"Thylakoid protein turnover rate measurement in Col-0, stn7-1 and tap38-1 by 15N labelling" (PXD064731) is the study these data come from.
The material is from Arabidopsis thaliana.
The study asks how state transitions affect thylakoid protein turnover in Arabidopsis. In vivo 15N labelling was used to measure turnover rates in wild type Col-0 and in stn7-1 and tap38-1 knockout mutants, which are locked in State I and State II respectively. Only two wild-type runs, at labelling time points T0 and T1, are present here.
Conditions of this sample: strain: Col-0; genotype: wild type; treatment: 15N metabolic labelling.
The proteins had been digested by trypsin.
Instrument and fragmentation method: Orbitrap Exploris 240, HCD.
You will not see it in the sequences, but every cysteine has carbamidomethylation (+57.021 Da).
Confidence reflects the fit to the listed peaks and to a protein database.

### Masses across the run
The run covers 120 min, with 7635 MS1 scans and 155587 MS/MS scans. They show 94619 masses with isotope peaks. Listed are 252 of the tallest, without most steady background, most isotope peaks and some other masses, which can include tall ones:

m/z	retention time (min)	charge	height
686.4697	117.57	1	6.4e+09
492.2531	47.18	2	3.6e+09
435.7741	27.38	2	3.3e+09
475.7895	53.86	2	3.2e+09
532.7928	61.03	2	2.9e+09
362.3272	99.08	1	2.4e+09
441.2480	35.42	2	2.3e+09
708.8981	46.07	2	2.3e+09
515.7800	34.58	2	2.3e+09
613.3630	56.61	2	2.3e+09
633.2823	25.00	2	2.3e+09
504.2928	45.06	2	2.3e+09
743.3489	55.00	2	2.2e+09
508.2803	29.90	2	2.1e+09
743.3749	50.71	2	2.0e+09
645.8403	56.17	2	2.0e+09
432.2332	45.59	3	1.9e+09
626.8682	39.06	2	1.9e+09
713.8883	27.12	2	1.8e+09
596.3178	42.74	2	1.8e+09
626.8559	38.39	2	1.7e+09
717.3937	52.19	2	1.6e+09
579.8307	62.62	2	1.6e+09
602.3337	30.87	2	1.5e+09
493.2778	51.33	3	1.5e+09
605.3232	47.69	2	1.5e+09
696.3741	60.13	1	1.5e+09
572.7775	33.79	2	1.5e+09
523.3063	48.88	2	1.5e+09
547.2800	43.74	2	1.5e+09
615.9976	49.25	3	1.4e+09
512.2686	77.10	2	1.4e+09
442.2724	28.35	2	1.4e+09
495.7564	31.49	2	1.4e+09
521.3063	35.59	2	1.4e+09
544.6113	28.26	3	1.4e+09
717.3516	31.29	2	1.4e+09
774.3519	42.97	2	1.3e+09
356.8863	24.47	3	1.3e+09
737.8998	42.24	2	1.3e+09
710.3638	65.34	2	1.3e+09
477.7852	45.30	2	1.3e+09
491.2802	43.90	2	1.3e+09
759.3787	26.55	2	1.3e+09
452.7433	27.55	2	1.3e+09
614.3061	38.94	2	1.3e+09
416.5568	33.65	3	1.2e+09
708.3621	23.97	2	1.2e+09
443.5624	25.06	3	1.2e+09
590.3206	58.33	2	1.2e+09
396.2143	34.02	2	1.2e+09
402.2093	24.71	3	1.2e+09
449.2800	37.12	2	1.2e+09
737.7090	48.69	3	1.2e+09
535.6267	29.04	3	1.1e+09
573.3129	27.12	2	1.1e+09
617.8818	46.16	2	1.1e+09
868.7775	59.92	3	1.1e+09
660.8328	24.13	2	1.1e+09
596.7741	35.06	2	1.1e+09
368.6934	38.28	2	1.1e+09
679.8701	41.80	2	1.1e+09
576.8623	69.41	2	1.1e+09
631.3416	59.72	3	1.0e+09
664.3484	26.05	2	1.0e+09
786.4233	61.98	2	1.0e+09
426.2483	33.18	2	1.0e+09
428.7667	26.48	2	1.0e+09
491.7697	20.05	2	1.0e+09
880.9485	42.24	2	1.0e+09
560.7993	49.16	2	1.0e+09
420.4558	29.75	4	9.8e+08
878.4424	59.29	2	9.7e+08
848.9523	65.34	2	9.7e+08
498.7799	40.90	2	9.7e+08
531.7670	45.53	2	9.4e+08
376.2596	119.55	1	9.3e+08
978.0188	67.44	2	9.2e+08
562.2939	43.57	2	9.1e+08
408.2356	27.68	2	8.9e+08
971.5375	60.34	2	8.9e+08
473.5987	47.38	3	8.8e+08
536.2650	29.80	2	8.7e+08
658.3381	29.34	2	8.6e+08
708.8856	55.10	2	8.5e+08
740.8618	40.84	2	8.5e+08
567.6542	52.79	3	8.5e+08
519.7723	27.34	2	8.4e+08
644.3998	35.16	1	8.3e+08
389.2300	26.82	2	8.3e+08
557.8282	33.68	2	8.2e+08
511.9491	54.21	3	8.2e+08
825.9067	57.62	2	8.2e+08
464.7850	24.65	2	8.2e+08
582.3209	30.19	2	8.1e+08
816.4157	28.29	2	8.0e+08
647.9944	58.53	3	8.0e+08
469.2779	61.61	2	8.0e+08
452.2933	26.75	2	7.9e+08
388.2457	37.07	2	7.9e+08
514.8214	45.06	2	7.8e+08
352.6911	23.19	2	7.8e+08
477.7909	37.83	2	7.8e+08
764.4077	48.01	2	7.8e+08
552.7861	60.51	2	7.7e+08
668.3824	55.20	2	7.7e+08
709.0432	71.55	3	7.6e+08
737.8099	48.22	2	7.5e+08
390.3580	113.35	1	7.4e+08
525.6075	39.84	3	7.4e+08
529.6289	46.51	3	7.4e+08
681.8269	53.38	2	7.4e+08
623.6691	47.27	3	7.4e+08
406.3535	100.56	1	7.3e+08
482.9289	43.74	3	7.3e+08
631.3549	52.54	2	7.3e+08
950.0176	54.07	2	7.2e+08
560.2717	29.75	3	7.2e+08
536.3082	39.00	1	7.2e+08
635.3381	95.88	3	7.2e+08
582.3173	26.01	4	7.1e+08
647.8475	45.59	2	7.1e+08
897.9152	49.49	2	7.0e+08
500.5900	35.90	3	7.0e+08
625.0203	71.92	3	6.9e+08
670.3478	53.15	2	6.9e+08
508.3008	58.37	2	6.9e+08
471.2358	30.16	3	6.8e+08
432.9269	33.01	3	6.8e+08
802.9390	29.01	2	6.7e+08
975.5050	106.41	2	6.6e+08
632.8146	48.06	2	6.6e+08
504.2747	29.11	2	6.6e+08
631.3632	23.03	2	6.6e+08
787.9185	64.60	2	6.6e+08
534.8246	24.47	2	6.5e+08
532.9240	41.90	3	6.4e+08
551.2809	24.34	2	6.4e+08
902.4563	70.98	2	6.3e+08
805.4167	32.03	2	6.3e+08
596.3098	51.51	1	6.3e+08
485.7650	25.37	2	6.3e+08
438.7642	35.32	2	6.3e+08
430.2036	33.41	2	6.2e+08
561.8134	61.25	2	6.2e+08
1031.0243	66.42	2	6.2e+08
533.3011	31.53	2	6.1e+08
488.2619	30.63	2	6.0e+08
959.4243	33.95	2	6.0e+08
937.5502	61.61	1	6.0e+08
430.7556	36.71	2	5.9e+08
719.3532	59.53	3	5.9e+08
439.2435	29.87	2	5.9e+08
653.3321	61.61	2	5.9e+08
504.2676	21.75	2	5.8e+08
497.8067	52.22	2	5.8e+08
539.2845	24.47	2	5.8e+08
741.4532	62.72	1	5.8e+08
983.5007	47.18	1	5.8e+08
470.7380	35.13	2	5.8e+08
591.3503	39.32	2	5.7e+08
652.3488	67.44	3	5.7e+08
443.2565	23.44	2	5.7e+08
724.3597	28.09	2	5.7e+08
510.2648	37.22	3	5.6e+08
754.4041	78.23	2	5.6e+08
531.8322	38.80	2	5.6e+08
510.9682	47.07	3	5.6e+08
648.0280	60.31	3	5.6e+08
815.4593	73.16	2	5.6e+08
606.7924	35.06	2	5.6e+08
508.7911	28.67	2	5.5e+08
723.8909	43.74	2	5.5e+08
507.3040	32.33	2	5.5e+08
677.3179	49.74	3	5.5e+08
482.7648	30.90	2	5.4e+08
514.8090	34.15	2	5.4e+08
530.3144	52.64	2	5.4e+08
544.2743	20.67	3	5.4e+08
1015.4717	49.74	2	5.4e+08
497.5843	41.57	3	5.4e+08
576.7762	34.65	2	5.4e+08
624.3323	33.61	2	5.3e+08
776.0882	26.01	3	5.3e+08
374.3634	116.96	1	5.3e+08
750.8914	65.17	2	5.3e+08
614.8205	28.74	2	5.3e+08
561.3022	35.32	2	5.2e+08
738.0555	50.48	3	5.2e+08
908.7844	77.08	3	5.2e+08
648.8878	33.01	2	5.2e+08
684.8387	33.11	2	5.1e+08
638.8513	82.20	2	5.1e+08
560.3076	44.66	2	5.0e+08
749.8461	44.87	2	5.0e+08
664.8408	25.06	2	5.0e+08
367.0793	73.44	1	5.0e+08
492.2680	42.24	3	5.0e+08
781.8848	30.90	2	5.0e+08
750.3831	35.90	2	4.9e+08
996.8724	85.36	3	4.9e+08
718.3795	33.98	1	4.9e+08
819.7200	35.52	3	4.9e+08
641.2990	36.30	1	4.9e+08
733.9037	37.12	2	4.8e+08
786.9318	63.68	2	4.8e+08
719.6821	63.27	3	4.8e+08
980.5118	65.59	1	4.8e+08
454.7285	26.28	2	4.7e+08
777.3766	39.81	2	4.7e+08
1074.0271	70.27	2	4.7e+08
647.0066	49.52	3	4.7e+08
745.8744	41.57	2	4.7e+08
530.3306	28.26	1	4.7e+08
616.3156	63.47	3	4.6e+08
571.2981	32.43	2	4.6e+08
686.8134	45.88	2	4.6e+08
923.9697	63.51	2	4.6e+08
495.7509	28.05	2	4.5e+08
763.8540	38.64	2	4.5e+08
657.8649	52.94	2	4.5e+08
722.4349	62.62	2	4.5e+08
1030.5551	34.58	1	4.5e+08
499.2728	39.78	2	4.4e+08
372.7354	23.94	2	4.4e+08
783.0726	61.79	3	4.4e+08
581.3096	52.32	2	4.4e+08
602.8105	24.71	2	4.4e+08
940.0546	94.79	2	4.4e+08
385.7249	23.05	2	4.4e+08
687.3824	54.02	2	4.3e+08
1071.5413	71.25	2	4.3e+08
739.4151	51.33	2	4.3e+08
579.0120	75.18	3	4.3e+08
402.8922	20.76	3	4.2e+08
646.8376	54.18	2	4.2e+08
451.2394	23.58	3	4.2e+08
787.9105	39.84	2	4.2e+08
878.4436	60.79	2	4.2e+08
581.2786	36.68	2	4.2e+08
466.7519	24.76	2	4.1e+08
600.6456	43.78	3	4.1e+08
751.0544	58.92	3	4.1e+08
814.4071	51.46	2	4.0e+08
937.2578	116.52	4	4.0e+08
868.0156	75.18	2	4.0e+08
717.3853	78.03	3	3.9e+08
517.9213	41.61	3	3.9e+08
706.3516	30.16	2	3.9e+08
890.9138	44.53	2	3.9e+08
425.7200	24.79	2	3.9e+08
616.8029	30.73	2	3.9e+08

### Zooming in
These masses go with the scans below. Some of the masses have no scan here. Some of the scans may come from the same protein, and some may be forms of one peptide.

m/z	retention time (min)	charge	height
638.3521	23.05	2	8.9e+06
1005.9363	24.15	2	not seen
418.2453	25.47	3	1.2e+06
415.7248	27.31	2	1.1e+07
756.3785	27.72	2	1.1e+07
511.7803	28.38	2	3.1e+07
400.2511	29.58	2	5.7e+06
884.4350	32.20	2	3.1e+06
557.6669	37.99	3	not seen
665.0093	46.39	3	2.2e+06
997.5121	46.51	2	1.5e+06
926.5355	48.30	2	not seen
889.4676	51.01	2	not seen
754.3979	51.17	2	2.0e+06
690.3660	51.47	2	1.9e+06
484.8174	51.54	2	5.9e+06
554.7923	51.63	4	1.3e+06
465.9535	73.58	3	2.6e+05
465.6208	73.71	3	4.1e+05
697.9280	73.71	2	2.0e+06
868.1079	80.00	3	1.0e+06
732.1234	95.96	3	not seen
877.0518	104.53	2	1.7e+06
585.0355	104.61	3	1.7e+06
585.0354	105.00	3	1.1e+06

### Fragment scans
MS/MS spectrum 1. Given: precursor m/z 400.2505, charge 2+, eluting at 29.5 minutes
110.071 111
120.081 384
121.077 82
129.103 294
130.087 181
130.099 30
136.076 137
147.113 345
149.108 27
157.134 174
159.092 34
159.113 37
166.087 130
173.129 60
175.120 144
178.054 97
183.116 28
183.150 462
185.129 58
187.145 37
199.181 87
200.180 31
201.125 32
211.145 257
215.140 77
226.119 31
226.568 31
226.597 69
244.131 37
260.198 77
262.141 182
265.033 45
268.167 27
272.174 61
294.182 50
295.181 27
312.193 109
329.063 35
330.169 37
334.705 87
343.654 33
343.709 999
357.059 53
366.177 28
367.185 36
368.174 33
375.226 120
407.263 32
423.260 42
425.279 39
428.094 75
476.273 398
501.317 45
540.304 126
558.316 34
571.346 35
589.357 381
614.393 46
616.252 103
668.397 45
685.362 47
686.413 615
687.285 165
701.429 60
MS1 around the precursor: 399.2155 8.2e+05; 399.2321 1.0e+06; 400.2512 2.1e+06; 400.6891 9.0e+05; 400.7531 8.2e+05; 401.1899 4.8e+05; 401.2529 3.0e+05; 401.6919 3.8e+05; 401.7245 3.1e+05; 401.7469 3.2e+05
Best hit: IPLTLDK
Est. probability: 95%
Annotated peaks: 343.709 = y6++, 686.413 = y6, 183.150 = a2, 476.273 = y4, 589.357 = y5, 147.113 = y1, 129.103 = y1-H2O, 211.145 = b2, 262.141 = y2, 130.087 = y1-NH3, 540.304 = int PLTLD, 375.226 = y3, 312.193 = int PLT, 334.705 = y6-H2O++, 215.140 = int LT, 294.182 = int PLT-H2O, 668.397 = y6-H2O, 425.279 = b4, 330.169 = int TLD, 187.145 = int LT-CO, 244.131 = y2-H2O, 571.346 = y5-H2O, 407.263 = b4-H2O, 295.181 = y5++

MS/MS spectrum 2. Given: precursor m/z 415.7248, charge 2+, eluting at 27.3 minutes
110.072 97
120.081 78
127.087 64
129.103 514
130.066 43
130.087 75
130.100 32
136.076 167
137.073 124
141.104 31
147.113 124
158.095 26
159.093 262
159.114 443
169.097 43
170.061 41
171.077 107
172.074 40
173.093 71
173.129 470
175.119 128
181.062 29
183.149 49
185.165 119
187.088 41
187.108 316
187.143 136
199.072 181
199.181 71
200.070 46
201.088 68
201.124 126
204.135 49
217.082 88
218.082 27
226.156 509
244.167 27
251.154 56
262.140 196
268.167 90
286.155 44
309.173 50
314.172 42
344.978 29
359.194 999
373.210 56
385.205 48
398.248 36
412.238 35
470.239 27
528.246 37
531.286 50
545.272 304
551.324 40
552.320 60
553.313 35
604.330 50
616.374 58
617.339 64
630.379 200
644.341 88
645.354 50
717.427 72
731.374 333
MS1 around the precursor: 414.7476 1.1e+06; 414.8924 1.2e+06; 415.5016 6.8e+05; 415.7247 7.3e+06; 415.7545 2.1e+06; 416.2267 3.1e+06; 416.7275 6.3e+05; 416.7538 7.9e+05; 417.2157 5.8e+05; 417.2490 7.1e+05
Best hit: VSVWPKD
Est. probability: 99%
Annotated peaks: 359.194 = y3, 159.114 = a2, 731.374 = y6, 187.108 = b2, 545.272 = y4, 159.093 = Imm-W, 262.140 = y2, 268.167 = b3-H2O, 644.341 = y5, 169.097 = b2-H2O, 528.246 = y4-NH3, 470.239 = int SVWP

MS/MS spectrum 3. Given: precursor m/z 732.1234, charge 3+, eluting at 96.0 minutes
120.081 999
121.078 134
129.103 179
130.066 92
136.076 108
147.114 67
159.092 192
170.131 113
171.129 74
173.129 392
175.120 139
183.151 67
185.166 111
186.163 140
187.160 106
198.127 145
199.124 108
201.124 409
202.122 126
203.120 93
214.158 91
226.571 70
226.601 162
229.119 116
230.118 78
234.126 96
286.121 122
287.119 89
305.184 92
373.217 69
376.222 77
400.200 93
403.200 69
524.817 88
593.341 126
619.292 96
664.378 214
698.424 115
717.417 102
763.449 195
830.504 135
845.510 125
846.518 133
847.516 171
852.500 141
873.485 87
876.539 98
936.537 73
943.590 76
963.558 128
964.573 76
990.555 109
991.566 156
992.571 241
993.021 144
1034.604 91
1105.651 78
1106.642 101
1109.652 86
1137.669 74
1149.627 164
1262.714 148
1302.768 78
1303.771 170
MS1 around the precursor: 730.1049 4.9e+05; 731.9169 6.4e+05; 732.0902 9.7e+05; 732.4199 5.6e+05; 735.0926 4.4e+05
Best hit: INGRIAGLGLTALLLVELATGK isolated at M+1
Est. probability: 90%
Annotated peaks: 129.103 = y1-H2O, 830.504 = y8, 717.417 = y7, 305.184 = y3, 524.817 = b11-H2O++, 376.222 = y4, 943.590 = y9, 147.114 = y1

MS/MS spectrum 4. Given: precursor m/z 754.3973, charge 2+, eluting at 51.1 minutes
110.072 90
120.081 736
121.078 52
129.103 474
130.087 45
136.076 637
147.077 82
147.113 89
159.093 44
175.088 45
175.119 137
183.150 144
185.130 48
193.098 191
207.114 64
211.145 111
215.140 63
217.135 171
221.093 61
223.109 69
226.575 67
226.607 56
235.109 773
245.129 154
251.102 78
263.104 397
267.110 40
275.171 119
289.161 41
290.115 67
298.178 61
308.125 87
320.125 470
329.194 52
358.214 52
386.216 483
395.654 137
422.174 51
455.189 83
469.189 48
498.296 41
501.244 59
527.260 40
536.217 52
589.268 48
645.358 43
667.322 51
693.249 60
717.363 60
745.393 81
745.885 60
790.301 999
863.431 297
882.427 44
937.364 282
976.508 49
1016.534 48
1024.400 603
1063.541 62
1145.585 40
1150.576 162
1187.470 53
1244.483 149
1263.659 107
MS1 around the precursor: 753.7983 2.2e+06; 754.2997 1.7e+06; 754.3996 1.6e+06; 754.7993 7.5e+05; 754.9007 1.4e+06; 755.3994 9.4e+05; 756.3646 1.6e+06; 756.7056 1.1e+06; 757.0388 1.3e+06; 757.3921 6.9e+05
Best hit: FPLSSLPENTFKQ
Est. probability: 99%
Annotated peaks: 120.081 = Imm-F, 863.431 = y7, 217.135 = a2, 1150.576 = y10, 245.129 = b2, 275.171 = y2, 1263.659 = y11, 147.077 = y1, 745.393 = prec-H2O++, 1063.541 = y9, 298.178 = int PLS, 745.885 = prec-NH3++, 717.363 = int PENTFK, 358.214 = b3, 976.508 = y8, 645.358 = b6, 498.296 = int PLSSL

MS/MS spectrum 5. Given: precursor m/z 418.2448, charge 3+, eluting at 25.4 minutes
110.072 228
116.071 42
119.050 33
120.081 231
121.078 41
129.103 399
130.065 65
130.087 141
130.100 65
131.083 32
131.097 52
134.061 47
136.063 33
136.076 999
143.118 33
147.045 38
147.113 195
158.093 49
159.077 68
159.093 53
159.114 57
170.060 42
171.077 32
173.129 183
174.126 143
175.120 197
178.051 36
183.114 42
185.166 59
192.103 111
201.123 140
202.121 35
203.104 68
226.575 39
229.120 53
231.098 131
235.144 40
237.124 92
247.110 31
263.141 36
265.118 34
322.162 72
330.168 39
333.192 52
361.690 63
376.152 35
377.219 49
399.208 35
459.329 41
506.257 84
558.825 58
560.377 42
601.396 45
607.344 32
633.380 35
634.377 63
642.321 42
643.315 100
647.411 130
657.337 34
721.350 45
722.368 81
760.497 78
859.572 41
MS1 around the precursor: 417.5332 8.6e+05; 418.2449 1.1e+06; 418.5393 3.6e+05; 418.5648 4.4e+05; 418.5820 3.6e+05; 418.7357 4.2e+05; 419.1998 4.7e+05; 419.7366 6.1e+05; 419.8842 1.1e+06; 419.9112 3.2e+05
Best hit: YTEVISTALKK
Est. probability: 99%
Annotated peaks: 136.076 = Imm-Y, 129.103 = y1-H2O, 147.113 = y1, 130.087 = y1-NH3, 647.411 = y6, 237.124 = a2, 760.497 = y7, 560.377 = y5, 859.572 = y8, 459.329 = y4, 330.168 = int TEV, 376.152 = b3-H2O, 265.118 = b2, 247.110 = b2-H2O

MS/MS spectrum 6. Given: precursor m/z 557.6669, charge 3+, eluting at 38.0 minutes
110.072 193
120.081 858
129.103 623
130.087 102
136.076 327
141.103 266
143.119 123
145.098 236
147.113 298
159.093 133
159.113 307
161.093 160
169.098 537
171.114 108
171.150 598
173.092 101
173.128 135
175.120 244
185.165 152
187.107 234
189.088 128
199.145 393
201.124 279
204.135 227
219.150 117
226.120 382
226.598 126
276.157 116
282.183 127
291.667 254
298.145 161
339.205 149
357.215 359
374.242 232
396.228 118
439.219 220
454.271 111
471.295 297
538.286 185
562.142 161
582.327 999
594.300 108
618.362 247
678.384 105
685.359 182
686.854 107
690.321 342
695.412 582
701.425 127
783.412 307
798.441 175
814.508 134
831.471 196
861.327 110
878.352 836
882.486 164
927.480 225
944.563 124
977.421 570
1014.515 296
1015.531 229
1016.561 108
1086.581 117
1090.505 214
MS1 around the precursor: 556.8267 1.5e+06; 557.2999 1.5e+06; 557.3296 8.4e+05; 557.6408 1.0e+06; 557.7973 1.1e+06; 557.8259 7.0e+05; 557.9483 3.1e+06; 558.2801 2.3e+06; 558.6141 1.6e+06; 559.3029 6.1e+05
Best hit: KETRIVGVLGM[Oxidation]PGIGK
Est. probability: 55%
Annotated peaks: 129.103 = y1-H2O, 357.215 = y4-NH3, 159.113 = y3++, 147.113 = y1, 471.295 = y5, 187.107 = y2-NH3, 374.242 = y4, 204.135 = y2, 454.271 = y5-NH3, 130.087 = y1-NH3

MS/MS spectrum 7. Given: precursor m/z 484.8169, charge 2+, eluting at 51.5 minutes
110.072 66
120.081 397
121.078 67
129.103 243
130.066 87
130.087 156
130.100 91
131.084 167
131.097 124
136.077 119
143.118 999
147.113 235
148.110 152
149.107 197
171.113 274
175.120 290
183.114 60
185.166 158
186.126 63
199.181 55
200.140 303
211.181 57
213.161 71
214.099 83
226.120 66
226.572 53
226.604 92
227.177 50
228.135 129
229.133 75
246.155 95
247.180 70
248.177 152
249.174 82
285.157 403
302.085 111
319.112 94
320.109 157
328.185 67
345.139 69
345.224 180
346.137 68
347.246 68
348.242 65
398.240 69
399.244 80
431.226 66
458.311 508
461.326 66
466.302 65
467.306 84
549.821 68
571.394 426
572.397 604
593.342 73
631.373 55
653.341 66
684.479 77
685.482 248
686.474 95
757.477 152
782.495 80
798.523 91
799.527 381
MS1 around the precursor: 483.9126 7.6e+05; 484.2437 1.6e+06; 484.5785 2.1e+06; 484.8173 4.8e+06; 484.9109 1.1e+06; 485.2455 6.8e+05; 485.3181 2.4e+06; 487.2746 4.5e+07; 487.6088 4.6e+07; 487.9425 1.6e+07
Best hit: GLNLILVAR
Est. probability: 99%
Annotated peaks: 143.118 = a2, 458.311 = y4, 571.394 = y5, 285.157 = b3, 175.120 = y1, 171.113 = b2, 345.224 = y3, 246.155 = y2, 798.523 = y7, 684.479 = y6, 229.133 = y2-NH3, 398.240 = b4

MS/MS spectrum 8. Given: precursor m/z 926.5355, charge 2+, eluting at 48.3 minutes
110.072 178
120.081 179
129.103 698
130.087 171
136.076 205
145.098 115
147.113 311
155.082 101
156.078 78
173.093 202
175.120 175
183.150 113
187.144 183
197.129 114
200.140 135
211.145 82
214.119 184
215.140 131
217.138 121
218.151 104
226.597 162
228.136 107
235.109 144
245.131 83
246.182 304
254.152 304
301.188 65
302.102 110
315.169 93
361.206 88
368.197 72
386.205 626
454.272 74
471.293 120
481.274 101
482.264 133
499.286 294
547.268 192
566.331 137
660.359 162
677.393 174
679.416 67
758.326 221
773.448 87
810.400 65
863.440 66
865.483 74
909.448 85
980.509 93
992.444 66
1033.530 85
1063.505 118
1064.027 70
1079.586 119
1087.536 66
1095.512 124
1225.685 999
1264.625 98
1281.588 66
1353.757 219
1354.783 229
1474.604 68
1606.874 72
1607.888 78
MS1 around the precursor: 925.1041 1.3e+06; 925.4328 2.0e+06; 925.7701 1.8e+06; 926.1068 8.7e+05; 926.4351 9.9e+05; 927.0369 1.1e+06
Best hit: ATVNIKPNLQIIADDVK
Est. probability: 99%
Annotated peaks: 1225.685 = y11, 129.103 = y1-H2O, 386.205 = b4, 147.113 = y1, 254.152 = b3-H2O, 246.182 = y2, 499.286 = b5, 173.093 = b2, 547.268 = y5, 214.119 = int VN, 677.393 = y12++, 130.087 = y1-NH3, 660.359 = y6, 566.331 = int PNLQI, 200.140 = int NI-CO, 482.264 = b5-NH3, 471.293 = a5, 145.098 = a2, 302.102 = int ADD, 228.136 = int NI, 481.274 = b5-H2O, 155.082 = b2-H2O, 315.169 = int TVN, 361.206 = y3, 773.448 = y7, 1607.888 = b15 isotope, 1606.874 = b15, 368.197 = b4-H2O, 679.416 = int PNLQII

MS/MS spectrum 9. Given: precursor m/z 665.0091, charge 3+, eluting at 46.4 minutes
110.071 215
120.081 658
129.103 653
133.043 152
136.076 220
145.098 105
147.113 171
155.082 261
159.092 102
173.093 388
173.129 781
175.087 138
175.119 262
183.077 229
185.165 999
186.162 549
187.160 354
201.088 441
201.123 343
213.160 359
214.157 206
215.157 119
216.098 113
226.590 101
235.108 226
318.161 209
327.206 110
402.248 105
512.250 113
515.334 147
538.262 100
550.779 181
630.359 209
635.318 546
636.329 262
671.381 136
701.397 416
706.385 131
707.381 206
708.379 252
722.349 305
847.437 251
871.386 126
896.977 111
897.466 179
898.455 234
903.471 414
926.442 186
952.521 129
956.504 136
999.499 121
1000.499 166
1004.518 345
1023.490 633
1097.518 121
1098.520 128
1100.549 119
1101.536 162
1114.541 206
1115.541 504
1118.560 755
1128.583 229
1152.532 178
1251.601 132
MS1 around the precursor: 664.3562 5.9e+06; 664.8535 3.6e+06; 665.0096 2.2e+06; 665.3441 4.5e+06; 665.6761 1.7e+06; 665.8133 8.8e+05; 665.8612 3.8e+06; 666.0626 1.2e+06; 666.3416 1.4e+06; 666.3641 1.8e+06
Best hit: EAVSGGLKVEPGFSPFSER
Est. probability: 99%
Annotated peaks: 120.081 = Imm-F, 1023.490 = y9, 635.318 = y5, 201.088 = b2, 173.093 = a2, 722.349 = y6, 175.119 = y1, 636.329 = b13++, 847.437 = y16++, 183.077 = b2-H2O, 318.161 = y5++, 926.442 = y8, 1152.532 = y10, 1251.601 = y11, 952.521 = b10-H2O, 512.250 = y9++, 896.977 = y17++, 538.262 = y4

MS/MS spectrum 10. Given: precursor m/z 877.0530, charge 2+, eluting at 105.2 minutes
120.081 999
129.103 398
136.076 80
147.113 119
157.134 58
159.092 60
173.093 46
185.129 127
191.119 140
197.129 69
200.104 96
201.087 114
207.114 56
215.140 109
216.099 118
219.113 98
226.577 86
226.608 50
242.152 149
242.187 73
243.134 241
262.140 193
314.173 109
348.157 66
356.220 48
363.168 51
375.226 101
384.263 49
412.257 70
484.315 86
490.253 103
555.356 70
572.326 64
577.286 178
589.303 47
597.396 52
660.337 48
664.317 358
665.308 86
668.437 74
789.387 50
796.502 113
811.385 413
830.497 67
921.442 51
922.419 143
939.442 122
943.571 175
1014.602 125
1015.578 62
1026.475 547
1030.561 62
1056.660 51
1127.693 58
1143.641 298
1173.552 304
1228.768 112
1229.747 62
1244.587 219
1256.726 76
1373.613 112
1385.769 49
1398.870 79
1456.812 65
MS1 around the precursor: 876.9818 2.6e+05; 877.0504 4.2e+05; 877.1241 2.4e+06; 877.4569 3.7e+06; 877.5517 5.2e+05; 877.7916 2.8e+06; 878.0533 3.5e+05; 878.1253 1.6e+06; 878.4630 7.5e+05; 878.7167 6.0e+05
Best hit: IAGLGLTALLLVELATGK
Est. probability: 90%
Annotated peaks: 129.103 = y1-H2O, 943.571 = y9, 242.152 = b3, 185.129 = b2, 147.113 = y1, 1228.768 = y12, 1398.870 = y14, 555.356 = y11-H2O++, 412.257 = b5, 830.497 = y8, 1127.693 = y11, 157.134 = a2, 1056.660 = y10, 384.263 = a5
Probably co-isolated: LKLELAQFAELEAFSQFSSDLDK/3 at m/z 877.12, with 242.187 = b2, 262.140 = y2, 375.226 = y3, 484.315 = b4, 490.253 = y4, 577.286 = y5, 597.396 = b5, 664.317 = y6, 668.437 = b6, 811.385 = y7, 939.442 = y8, 1014.602 = b9, 1026.475 = y9, 1143.641 = b10, 1173.552 = y10, 1244.587 = y11, 1256.726 = b11, 1385.769 = b12, 1456.812 = b13

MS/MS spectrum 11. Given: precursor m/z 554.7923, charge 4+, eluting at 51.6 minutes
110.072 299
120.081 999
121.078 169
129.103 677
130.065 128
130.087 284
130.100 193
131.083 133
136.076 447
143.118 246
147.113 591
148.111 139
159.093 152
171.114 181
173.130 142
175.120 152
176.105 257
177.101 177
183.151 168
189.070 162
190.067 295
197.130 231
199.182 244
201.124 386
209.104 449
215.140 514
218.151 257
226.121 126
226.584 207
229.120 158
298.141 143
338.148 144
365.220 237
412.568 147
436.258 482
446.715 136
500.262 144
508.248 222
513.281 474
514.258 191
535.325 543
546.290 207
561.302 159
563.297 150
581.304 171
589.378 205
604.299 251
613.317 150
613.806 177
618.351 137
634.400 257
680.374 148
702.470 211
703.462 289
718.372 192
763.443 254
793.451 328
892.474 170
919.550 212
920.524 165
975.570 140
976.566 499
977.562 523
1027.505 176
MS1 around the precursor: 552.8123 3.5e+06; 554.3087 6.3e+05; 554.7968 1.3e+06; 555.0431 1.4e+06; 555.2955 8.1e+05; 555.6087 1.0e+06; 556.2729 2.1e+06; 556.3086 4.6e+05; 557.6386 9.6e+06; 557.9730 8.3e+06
Best hit: AHEAVKPYMPTVEEVVAFAK
Est. probability: 99%
Annotated peaks: 120.081 = Imm-F, 129.103 = y1-H2O, 147.113 = y1, 535.325 = y5, 436.258 = y4, 209.104 = b2, 136.076 = Imm-Y, 201.124 = y2-NH3, 110.072 = Imm-H, 130.087 = y1-NH3, 634.400 = y6, 218.151 = y2, 763.443 = y7, 604.299 = b11-H2O++, 143.118 = int AV-CO, 365.220 = y3, 508.248 = b5, 718.372 = b13-H2O++, 514.258 = b9++, 171.114 = int AV, 1027.505 = b9, 892.474 = y8, 229.120 = int VE, 613.317 = b11++, 338.148 = b3

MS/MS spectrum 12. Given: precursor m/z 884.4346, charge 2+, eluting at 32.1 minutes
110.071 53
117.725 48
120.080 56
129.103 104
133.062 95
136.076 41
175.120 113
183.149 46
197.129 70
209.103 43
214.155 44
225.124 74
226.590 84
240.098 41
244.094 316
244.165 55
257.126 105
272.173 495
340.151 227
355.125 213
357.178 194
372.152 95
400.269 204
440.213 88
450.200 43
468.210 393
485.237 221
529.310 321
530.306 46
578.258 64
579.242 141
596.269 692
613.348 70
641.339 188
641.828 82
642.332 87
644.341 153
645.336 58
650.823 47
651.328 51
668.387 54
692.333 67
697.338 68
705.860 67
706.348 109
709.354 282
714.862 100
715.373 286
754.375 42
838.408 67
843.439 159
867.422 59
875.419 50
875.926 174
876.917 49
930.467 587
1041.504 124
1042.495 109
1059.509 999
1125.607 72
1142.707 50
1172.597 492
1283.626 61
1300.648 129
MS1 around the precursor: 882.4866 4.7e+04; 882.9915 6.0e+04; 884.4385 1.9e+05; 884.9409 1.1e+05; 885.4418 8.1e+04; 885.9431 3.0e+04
Best hit: [Gln->pyro-Glu]-QLDQQIESQADEKPR
Est. probability: 99%
Annotated peaks: 1059.509 = y9, 596.269 = b5, 930.467 = y8, 272.173 = y2, 1172.597 = y10, 468.210 = b4, 529.310 = y4, 244.094 = int DQ, 715.373 = y6, 709.354 = b6, 340.151 = b3, 485.237 = int LDQQ, 400.269 = y3, 357.178 = int LDQ, 875.926 = prec-NH3++, 843.439 = y7, 644.341 = y5, 579.242 = b5-NH3, 1300.648 = y11, 1041.504 = y9-H2O, 175.120 = y1, 1042.495 = y9-NH3, 706.348 = y12-NH3++, 257.126 = int QQ, 714.862 = y12++, 372.152 = int DQQ, 440.213 = a4, 642.332 = y11-H2O++ isotope, 641.828 = y11-H2O++, 225.124 = b2, 197.129 = a2, 692.333 = b6-NH3, 705.860 = y12-H2O++, 578.258 = b5-H2O, 1283.626 = y11-NH3, 651.328 = y11++ isotope, 875.419 = prec-H2O++, 650.823 = y11++, 450.200 = b4-H2O

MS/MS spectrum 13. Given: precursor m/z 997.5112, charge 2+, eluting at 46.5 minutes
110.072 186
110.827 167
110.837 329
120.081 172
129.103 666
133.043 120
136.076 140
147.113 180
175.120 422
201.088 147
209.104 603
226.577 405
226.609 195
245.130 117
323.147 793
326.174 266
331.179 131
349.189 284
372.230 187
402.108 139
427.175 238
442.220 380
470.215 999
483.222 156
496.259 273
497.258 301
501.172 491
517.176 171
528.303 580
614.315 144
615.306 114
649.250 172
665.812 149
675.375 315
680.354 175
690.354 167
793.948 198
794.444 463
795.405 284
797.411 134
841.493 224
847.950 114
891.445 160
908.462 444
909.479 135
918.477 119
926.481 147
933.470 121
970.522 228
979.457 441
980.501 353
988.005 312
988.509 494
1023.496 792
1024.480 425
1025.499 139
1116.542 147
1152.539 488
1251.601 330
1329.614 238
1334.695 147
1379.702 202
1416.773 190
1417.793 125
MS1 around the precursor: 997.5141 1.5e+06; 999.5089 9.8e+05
Best hit: EAVSGGLKVEPGFSPFSER isolated at M+1
Est. probability: 90%
Annotated peaks: 1023.496 = y9, 988.509 = prec-H2O++ isotope, 1152.539 = y10, 175.120 = y1, 1251.601 = y11, 988.005 = prec-H2O++, 795.405 = y15-NH3++, 326.174 = int VEP, 970.522 = b10, 1379.702 = y12, 120.081 = Imm-F, 690.354 = y12++, 483.222 = b6-H2O, 201.088 = b2, 614.315 = b7

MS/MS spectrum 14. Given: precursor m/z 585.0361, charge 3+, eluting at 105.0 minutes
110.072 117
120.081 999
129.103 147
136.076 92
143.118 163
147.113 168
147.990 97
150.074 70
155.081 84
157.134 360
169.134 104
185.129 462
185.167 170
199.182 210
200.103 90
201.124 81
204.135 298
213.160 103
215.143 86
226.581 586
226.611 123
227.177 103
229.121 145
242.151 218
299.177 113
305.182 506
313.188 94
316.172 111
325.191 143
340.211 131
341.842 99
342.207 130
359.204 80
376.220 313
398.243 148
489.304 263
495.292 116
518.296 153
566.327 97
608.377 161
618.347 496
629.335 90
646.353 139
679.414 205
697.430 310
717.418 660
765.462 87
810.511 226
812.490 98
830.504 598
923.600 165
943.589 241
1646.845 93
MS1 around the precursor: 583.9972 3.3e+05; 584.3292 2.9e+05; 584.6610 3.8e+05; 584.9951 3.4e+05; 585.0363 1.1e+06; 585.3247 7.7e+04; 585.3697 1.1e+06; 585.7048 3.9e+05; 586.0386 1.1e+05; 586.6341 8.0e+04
Same neutral mass as scan 10, at another charge and at about the same time. Recurring here: scan 10's b2, b3, y1, y8 and y9.
Best hit: IAGLGLTALLLVELATGK
Est. probability: 99%
Annotated peaks: 717.418 = y7, 830.504 = y8, 305.182 = y3, 618.347 = y6, 185.129 = b2, 157.134 = a2, 376.220 = y4, 697.430 = b8, 204.135 = y2, 489.304 = y5, 943.589 = y9, 810.511 = b9, 242.151 = b3, 199.182 = int LL-CO, 679.414 = b8-H2O, 185.167 = int LV-CO, 147.113 = y1, 923.600 = b10, 608.377 = b7-H2O, 129.103 = y1-H2O, 229.121 = int VE, 342.207 = int LVE, 227.177 = int LL, 213.160 = int LV, 812.490 = y8-H2O, 201.124 = int VE-CO

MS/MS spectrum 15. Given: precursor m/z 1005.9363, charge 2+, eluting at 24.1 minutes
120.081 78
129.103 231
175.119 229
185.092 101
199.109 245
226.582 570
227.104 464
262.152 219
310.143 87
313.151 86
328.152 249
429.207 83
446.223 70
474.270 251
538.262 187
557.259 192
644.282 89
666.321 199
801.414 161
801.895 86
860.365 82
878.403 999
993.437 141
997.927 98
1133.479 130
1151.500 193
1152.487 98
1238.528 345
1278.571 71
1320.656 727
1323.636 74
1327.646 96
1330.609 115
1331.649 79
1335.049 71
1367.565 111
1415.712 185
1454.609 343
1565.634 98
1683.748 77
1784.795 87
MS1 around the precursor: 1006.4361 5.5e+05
Best hit: PETTQSESGTDPDQFESR
Est. probability: 99%
Annotated peaks: 878.403 = y7, 227.104 = b2, 1238.528 = y11, 1454.609 = y13, 328.152 = b3, 199.109 = a2, 175.119 = y1, 262.152 = y2, 666.321 = y5, 1151.500 = y10, 557.259 = b5, 538.262 = y4, 993.437 = y8, 1367.565 = y12, 1565.634 = y14-NH3, 310.143 = b3-H2O, 860.365 = b8, 120.081 = Imm-F

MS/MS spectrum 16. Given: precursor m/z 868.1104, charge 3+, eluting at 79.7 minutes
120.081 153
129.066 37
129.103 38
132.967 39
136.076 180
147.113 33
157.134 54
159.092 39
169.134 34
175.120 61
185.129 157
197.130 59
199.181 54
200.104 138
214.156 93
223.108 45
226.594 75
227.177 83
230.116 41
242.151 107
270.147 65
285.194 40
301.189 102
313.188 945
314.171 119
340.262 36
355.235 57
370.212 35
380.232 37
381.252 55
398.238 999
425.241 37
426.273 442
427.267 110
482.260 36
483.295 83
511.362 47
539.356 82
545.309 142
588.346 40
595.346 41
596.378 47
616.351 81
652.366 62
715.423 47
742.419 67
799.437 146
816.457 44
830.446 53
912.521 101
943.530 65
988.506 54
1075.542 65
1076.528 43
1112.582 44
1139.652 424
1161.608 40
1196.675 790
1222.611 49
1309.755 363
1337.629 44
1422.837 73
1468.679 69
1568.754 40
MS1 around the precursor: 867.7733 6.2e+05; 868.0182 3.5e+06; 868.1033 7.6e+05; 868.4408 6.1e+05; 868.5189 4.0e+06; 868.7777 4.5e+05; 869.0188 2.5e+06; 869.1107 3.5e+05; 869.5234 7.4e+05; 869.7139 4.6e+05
Best hit: YSQTQILTVVMDFSGDIDEGVKR isolated at M+1
Est. probability: 85%
Annotated peaks: 136.076 = Imm-Y, 120.081 = Imm-F, 799.437 = y7-NH3, 1468.679 = y13, 1075.542 = y10, 175.120 = y1, 988.506 = y9, 1222.611 = y11, 223.108 = a2, 1337.629 = y12, 816.457 = y7, 588.346 = y5

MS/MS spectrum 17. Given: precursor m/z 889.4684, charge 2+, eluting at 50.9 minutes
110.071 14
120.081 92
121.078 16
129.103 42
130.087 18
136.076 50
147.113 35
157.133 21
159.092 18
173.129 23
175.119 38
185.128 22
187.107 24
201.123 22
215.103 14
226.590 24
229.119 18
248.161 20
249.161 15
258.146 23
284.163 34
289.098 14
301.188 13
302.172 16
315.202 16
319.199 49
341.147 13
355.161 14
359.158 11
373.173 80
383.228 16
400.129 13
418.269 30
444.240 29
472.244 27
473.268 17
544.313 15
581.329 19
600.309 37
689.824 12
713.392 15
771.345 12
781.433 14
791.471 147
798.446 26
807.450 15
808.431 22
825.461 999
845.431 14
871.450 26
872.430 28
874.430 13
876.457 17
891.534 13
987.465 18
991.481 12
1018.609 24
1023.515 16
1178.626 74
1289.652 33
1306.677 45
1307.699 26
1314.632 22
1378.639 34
Best hit: SGIDVQCQVPLYVATK
Est. probability: 99%
Annotated peaks: 791.471 = y7, 373.173 = b4, 1178.626 = y10, 136.076 = Imm-Y, 319.199 = y3, 1306.677 = y11, 129.103 = y1-H2O, 600.309 = b6, 147.113 = y1, 1289.652 = y11-NH3, 418.269 = y4, 472.244 = b5, 1018.609 = y9, 258.146 = b3, 808.431 = y14-H2O++, 248.161 = y2, 581.329 = y5, 987.465 = b9, 130.087 = y1-NH3, 302.172 = y3-NH3, 544.313 = int PLYVA, 355.161 = b4-H2O, 301.188 = y3-H2O

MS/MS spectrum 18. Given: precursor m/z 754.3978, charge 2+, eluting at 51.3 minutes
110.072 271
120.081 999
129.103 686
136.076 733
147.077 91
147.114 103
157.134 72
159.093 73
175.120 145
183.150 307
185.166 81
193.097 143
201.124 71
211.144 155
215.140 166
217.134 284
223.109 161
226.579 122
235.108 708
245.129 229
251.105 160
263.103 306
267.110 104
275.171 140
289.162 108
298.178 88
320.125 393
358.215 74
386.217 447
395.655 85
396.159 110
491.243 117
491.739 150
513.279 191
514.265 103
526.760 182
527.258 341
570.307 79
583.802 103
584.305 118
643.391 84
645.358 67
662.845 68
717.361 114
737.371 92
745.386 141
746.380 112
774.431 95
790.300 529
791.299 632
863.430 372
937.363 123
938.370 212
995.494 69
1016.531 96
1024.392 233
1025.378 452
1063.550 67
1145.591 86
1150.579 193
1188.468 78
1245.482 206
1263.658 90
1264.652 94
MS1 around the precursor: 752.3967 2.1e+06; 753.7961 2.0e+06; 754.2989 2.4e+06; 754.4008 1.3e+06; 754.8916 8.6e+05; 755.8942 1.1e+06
The same precursor as scan 4 and at about the same time. The peaks in common include that scan's b3, b6, y1, y2, y7, y9, y10 and y11.
Best hit: FPLSSLPENTFKQ
Est. probability: 99%
Annotated peaks: 120.081 = Imm-F, 863.430 = y7, 217.134 = a2, 245.129 = b2, 1150.579 = y10, 745.386 = prec-H2O++, 275.171 = y2, 717.361 = int PENTFK, 514.265 = b5-H2O, 1264.652 = y11 isotope, 147.077 = y1, 1263.658 = y11, 298.178 = int PLS, 358.215 = b3, 1063.550 = y9, 645.358 = b6
Probably co-isolated: SYLENQMAVALGGR/2 at m/z 754.88, with 175.120 = y1, 251.105 = b2, 289.162 = y3, 643.391 = y7, 774.431 = y8, 1016.531 = y10

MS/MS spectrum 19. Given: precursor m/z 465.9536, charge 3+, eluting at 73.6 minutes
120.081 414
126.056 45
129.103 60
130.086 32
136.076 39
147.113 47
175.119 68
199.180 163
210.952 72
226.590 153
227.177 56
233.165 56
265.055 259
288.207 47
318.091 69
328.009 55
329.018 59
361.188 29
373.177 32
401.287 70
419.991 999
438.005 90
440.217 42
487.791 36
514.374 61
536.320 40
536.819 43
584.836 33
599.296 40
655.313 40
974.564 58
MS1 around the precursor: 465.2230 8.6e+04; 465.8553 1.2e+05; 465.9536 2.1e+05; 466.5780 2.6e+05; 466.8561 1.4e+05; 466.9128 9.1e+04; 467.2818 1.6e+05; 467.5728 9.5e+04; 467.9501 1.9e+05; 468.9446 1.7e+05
Best hit: LIPPPSFEILLR isolated at M+1
Est. probability: 99%
Annotated peaks: 120.081 = Imm-F, 199.180 = a2, 401.287 = y3, 175.119 = y1, 514.374 = y4, 974.564 = y8, 227.177 = b2, 288.207 = y2, 536.819 = y9++ isotope, 536.320 = y9++, 655.313 = int PPPSFE, 487.791 = y8++, 584.836 = y10++

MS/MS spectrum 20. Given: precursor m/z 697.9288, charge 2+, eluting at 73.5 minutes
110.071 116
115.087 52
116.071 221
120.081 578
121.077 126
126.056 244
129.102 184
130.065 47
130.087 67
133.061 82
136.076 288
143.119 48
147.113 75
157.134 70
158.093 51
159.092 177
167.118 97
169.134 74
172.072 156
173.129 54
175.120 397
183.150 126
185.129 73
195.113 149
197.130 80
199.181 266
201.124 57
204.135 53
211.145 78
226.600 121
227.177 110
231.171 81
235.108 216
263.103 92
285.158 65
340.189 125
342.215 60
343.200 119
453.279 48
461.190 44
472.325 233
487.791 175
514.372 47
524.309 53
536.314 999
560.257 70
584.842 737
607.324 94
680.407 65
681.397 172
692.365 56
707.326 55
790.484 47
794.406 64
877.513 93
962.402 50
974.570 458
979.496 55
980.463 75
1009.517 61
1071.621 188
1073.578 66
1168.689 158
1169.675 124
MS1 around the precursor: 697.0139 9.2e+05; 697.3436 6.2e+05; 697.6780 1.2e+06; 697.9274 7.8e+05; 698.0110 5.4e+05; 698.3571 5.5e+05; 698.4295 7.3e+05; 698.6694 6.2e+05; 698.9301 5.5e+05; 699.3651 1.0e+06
Best hit: LIPPPSFEILLR
Est. probability: 99%
Annotated peaks: 536.314 = y9++, 584.842 = y10++, 120.081 = Imm-F, 974.570 = y8, 175.120 = y1, 199.181 = a2, 235.108 = int SF, 1071.621 = y9, 487.791 = y8++, 1168.689 = y10, 195.113 = int PP, 183.150 = int IP-CO, 227.177 = b2, 167.118 = int PP-CO, 877.513 = y7, 211.145 = int IP, 158.093 = y1-NH3, 790.484 = y6, 514.372 = y4

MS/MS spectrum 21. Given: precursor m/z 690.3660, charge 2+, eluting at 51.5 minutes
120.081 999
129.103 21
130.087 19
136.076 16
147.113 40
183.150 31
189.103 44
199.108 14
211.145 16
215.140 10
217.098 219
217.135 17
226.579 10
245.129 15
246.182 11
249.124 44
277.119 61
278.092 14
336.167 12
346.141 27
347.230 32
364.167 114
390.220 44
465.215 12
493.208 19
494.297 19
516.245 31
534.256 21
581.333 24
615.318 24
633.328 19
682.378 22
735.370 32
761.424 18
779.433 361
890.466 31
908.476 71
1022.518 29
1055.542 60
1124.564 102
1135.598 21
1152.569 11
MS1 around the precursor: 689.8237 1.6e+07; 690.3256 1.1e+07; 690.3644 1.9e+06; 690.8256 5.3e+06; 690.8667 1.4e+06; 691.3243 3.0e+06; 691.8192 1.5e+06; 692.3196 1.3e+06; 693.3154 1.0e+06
Against scan 4, the neutral mass is about 128.06 Da lighter. The peaks in common include scan 4's b2. Moved by the same mass: that scan's y2 to 147.113 (y1 here), y7 to 735.370 (y6 here), y10 to 1022.518 (y9 here), y11 to 1135.598 (y10 here).
Best hit: FPLSSLPENTFK
Est. probability: 90%
Annotated peaks: 120.081 = Imm-F, 249.124 = int TF, 147.113 = y1, 735.370 = y6, 183.150 = int PL-CO, 1022.518 = y9, 129.103 = y1-H2O, 1135.598 = y10, 130.087 = y1-NH3, 217.135 = a2, 211.145 = int PL, 245.129 = b2

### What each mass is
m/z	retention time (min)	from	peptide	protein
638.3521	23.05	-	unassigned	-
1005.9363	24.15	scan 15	PETTQSESGTDPDQFESR	hypothetical protein (A0A384KES6)
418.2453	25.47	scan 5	YTEVISTALKK	F15H11.2
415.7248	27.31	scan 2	VSVWPKD	hypothetical protein (A0A384KES6)
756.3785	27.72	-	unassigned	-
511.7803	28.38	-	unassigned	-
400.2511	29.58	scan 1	IPLTLDK	DSP4
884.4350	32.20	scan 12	[Gln->pyro-Glu]-QLDQQIESQADEKPR	acid phosphatase (A0A7G2E7W2)
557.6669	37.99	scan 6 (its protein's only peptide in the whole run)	KETRIVGVLGM[Oxidation]PGIGK (uncertain)	ADP-ribosyl cyclase/cyclic ADP-ribose hydrolase (A0A5S9WYW8), if the peptide is right (rests on one peptide)
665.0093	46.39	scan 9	EAVSGGLKVEPGFSPFSER	hypothetical protein (A0A384KES6)
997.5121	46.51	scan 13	EAVSGGLKVEPGFSPFSER isolated at M+1	hypothetical protein (A0A384KES6)
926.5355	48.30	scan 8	ATVNIKPNLQIIADDVK	ABCI7
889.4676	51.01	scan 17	SGIDVQCQVPLYVATK	KCR1
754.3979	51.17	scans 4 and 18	FPLSSLPENTFKQ	acid phosphatase (A0A7G2E7W2)
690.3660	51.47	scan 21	FPLSSLPENTFK	acid phosphatase (A0A7G2E7W2)
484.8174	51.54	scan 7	GLNLILVAR	KCR1
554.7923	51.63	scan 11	AHEAVKPYMPTVEEVVAFAK	GSTU13
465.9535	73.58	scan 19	LIPPPSFEILLR isolated at M+1	F15H11.2
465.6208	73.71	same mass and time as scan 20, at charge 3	LIPPPSFEILLR	F15H11.2
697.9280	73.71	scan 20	LIPPPSFEILLR	F15H11.2
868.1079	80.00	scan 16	YSQTQILTVVMDFSGDIDEGVKR isolated at M+1	KCR1
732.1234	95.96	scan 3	INGRIAGLGLTALLLVELATGK isolated at M+1	hypothetical protein (A0A384KES6)
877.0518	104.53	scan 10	IAGLGLTALLLVELATGK	hypothetical protein (A0A384KES6)
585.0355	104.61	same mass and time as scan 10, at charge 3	IAGLGLTALLLVELATGK	hypothetical protein (A0A384KES6)
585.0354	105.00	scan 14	IAGLGLTALLLVELATGK	hypothetical protein (A0A384KES6)

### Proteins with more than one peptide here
- Scans 2, 3, 9, 10, 13, 14 and 15: 5 peptides of hypothetical protein (At3g12345, A0A384KES6). These scans cover residues 46-63, 107-147 and 180-186 of its 186 residues.
- Scans 4, 12, 18 and 21: 3 peptides of acid phosphatase (AT9943_LOCUS6141, A0A7G2E7W2). These scans cover residues 349-363 and 441-453 of its 453 residues.
- Scans 5, 19 and 20: 2 peptides of At1g70770 (F15H11.2, Q9S791). These scans cover residues 376-387 and 600-610 of its 610 residues.
- Scans 7, 16 and 17: 3 peptides of Very-long-chain 3-oxoacyl-CoA reductase 1 (KCR1, Q8L9C4). These scans cover residues 75-83, 99-121 and 227-242 of its 318 residues.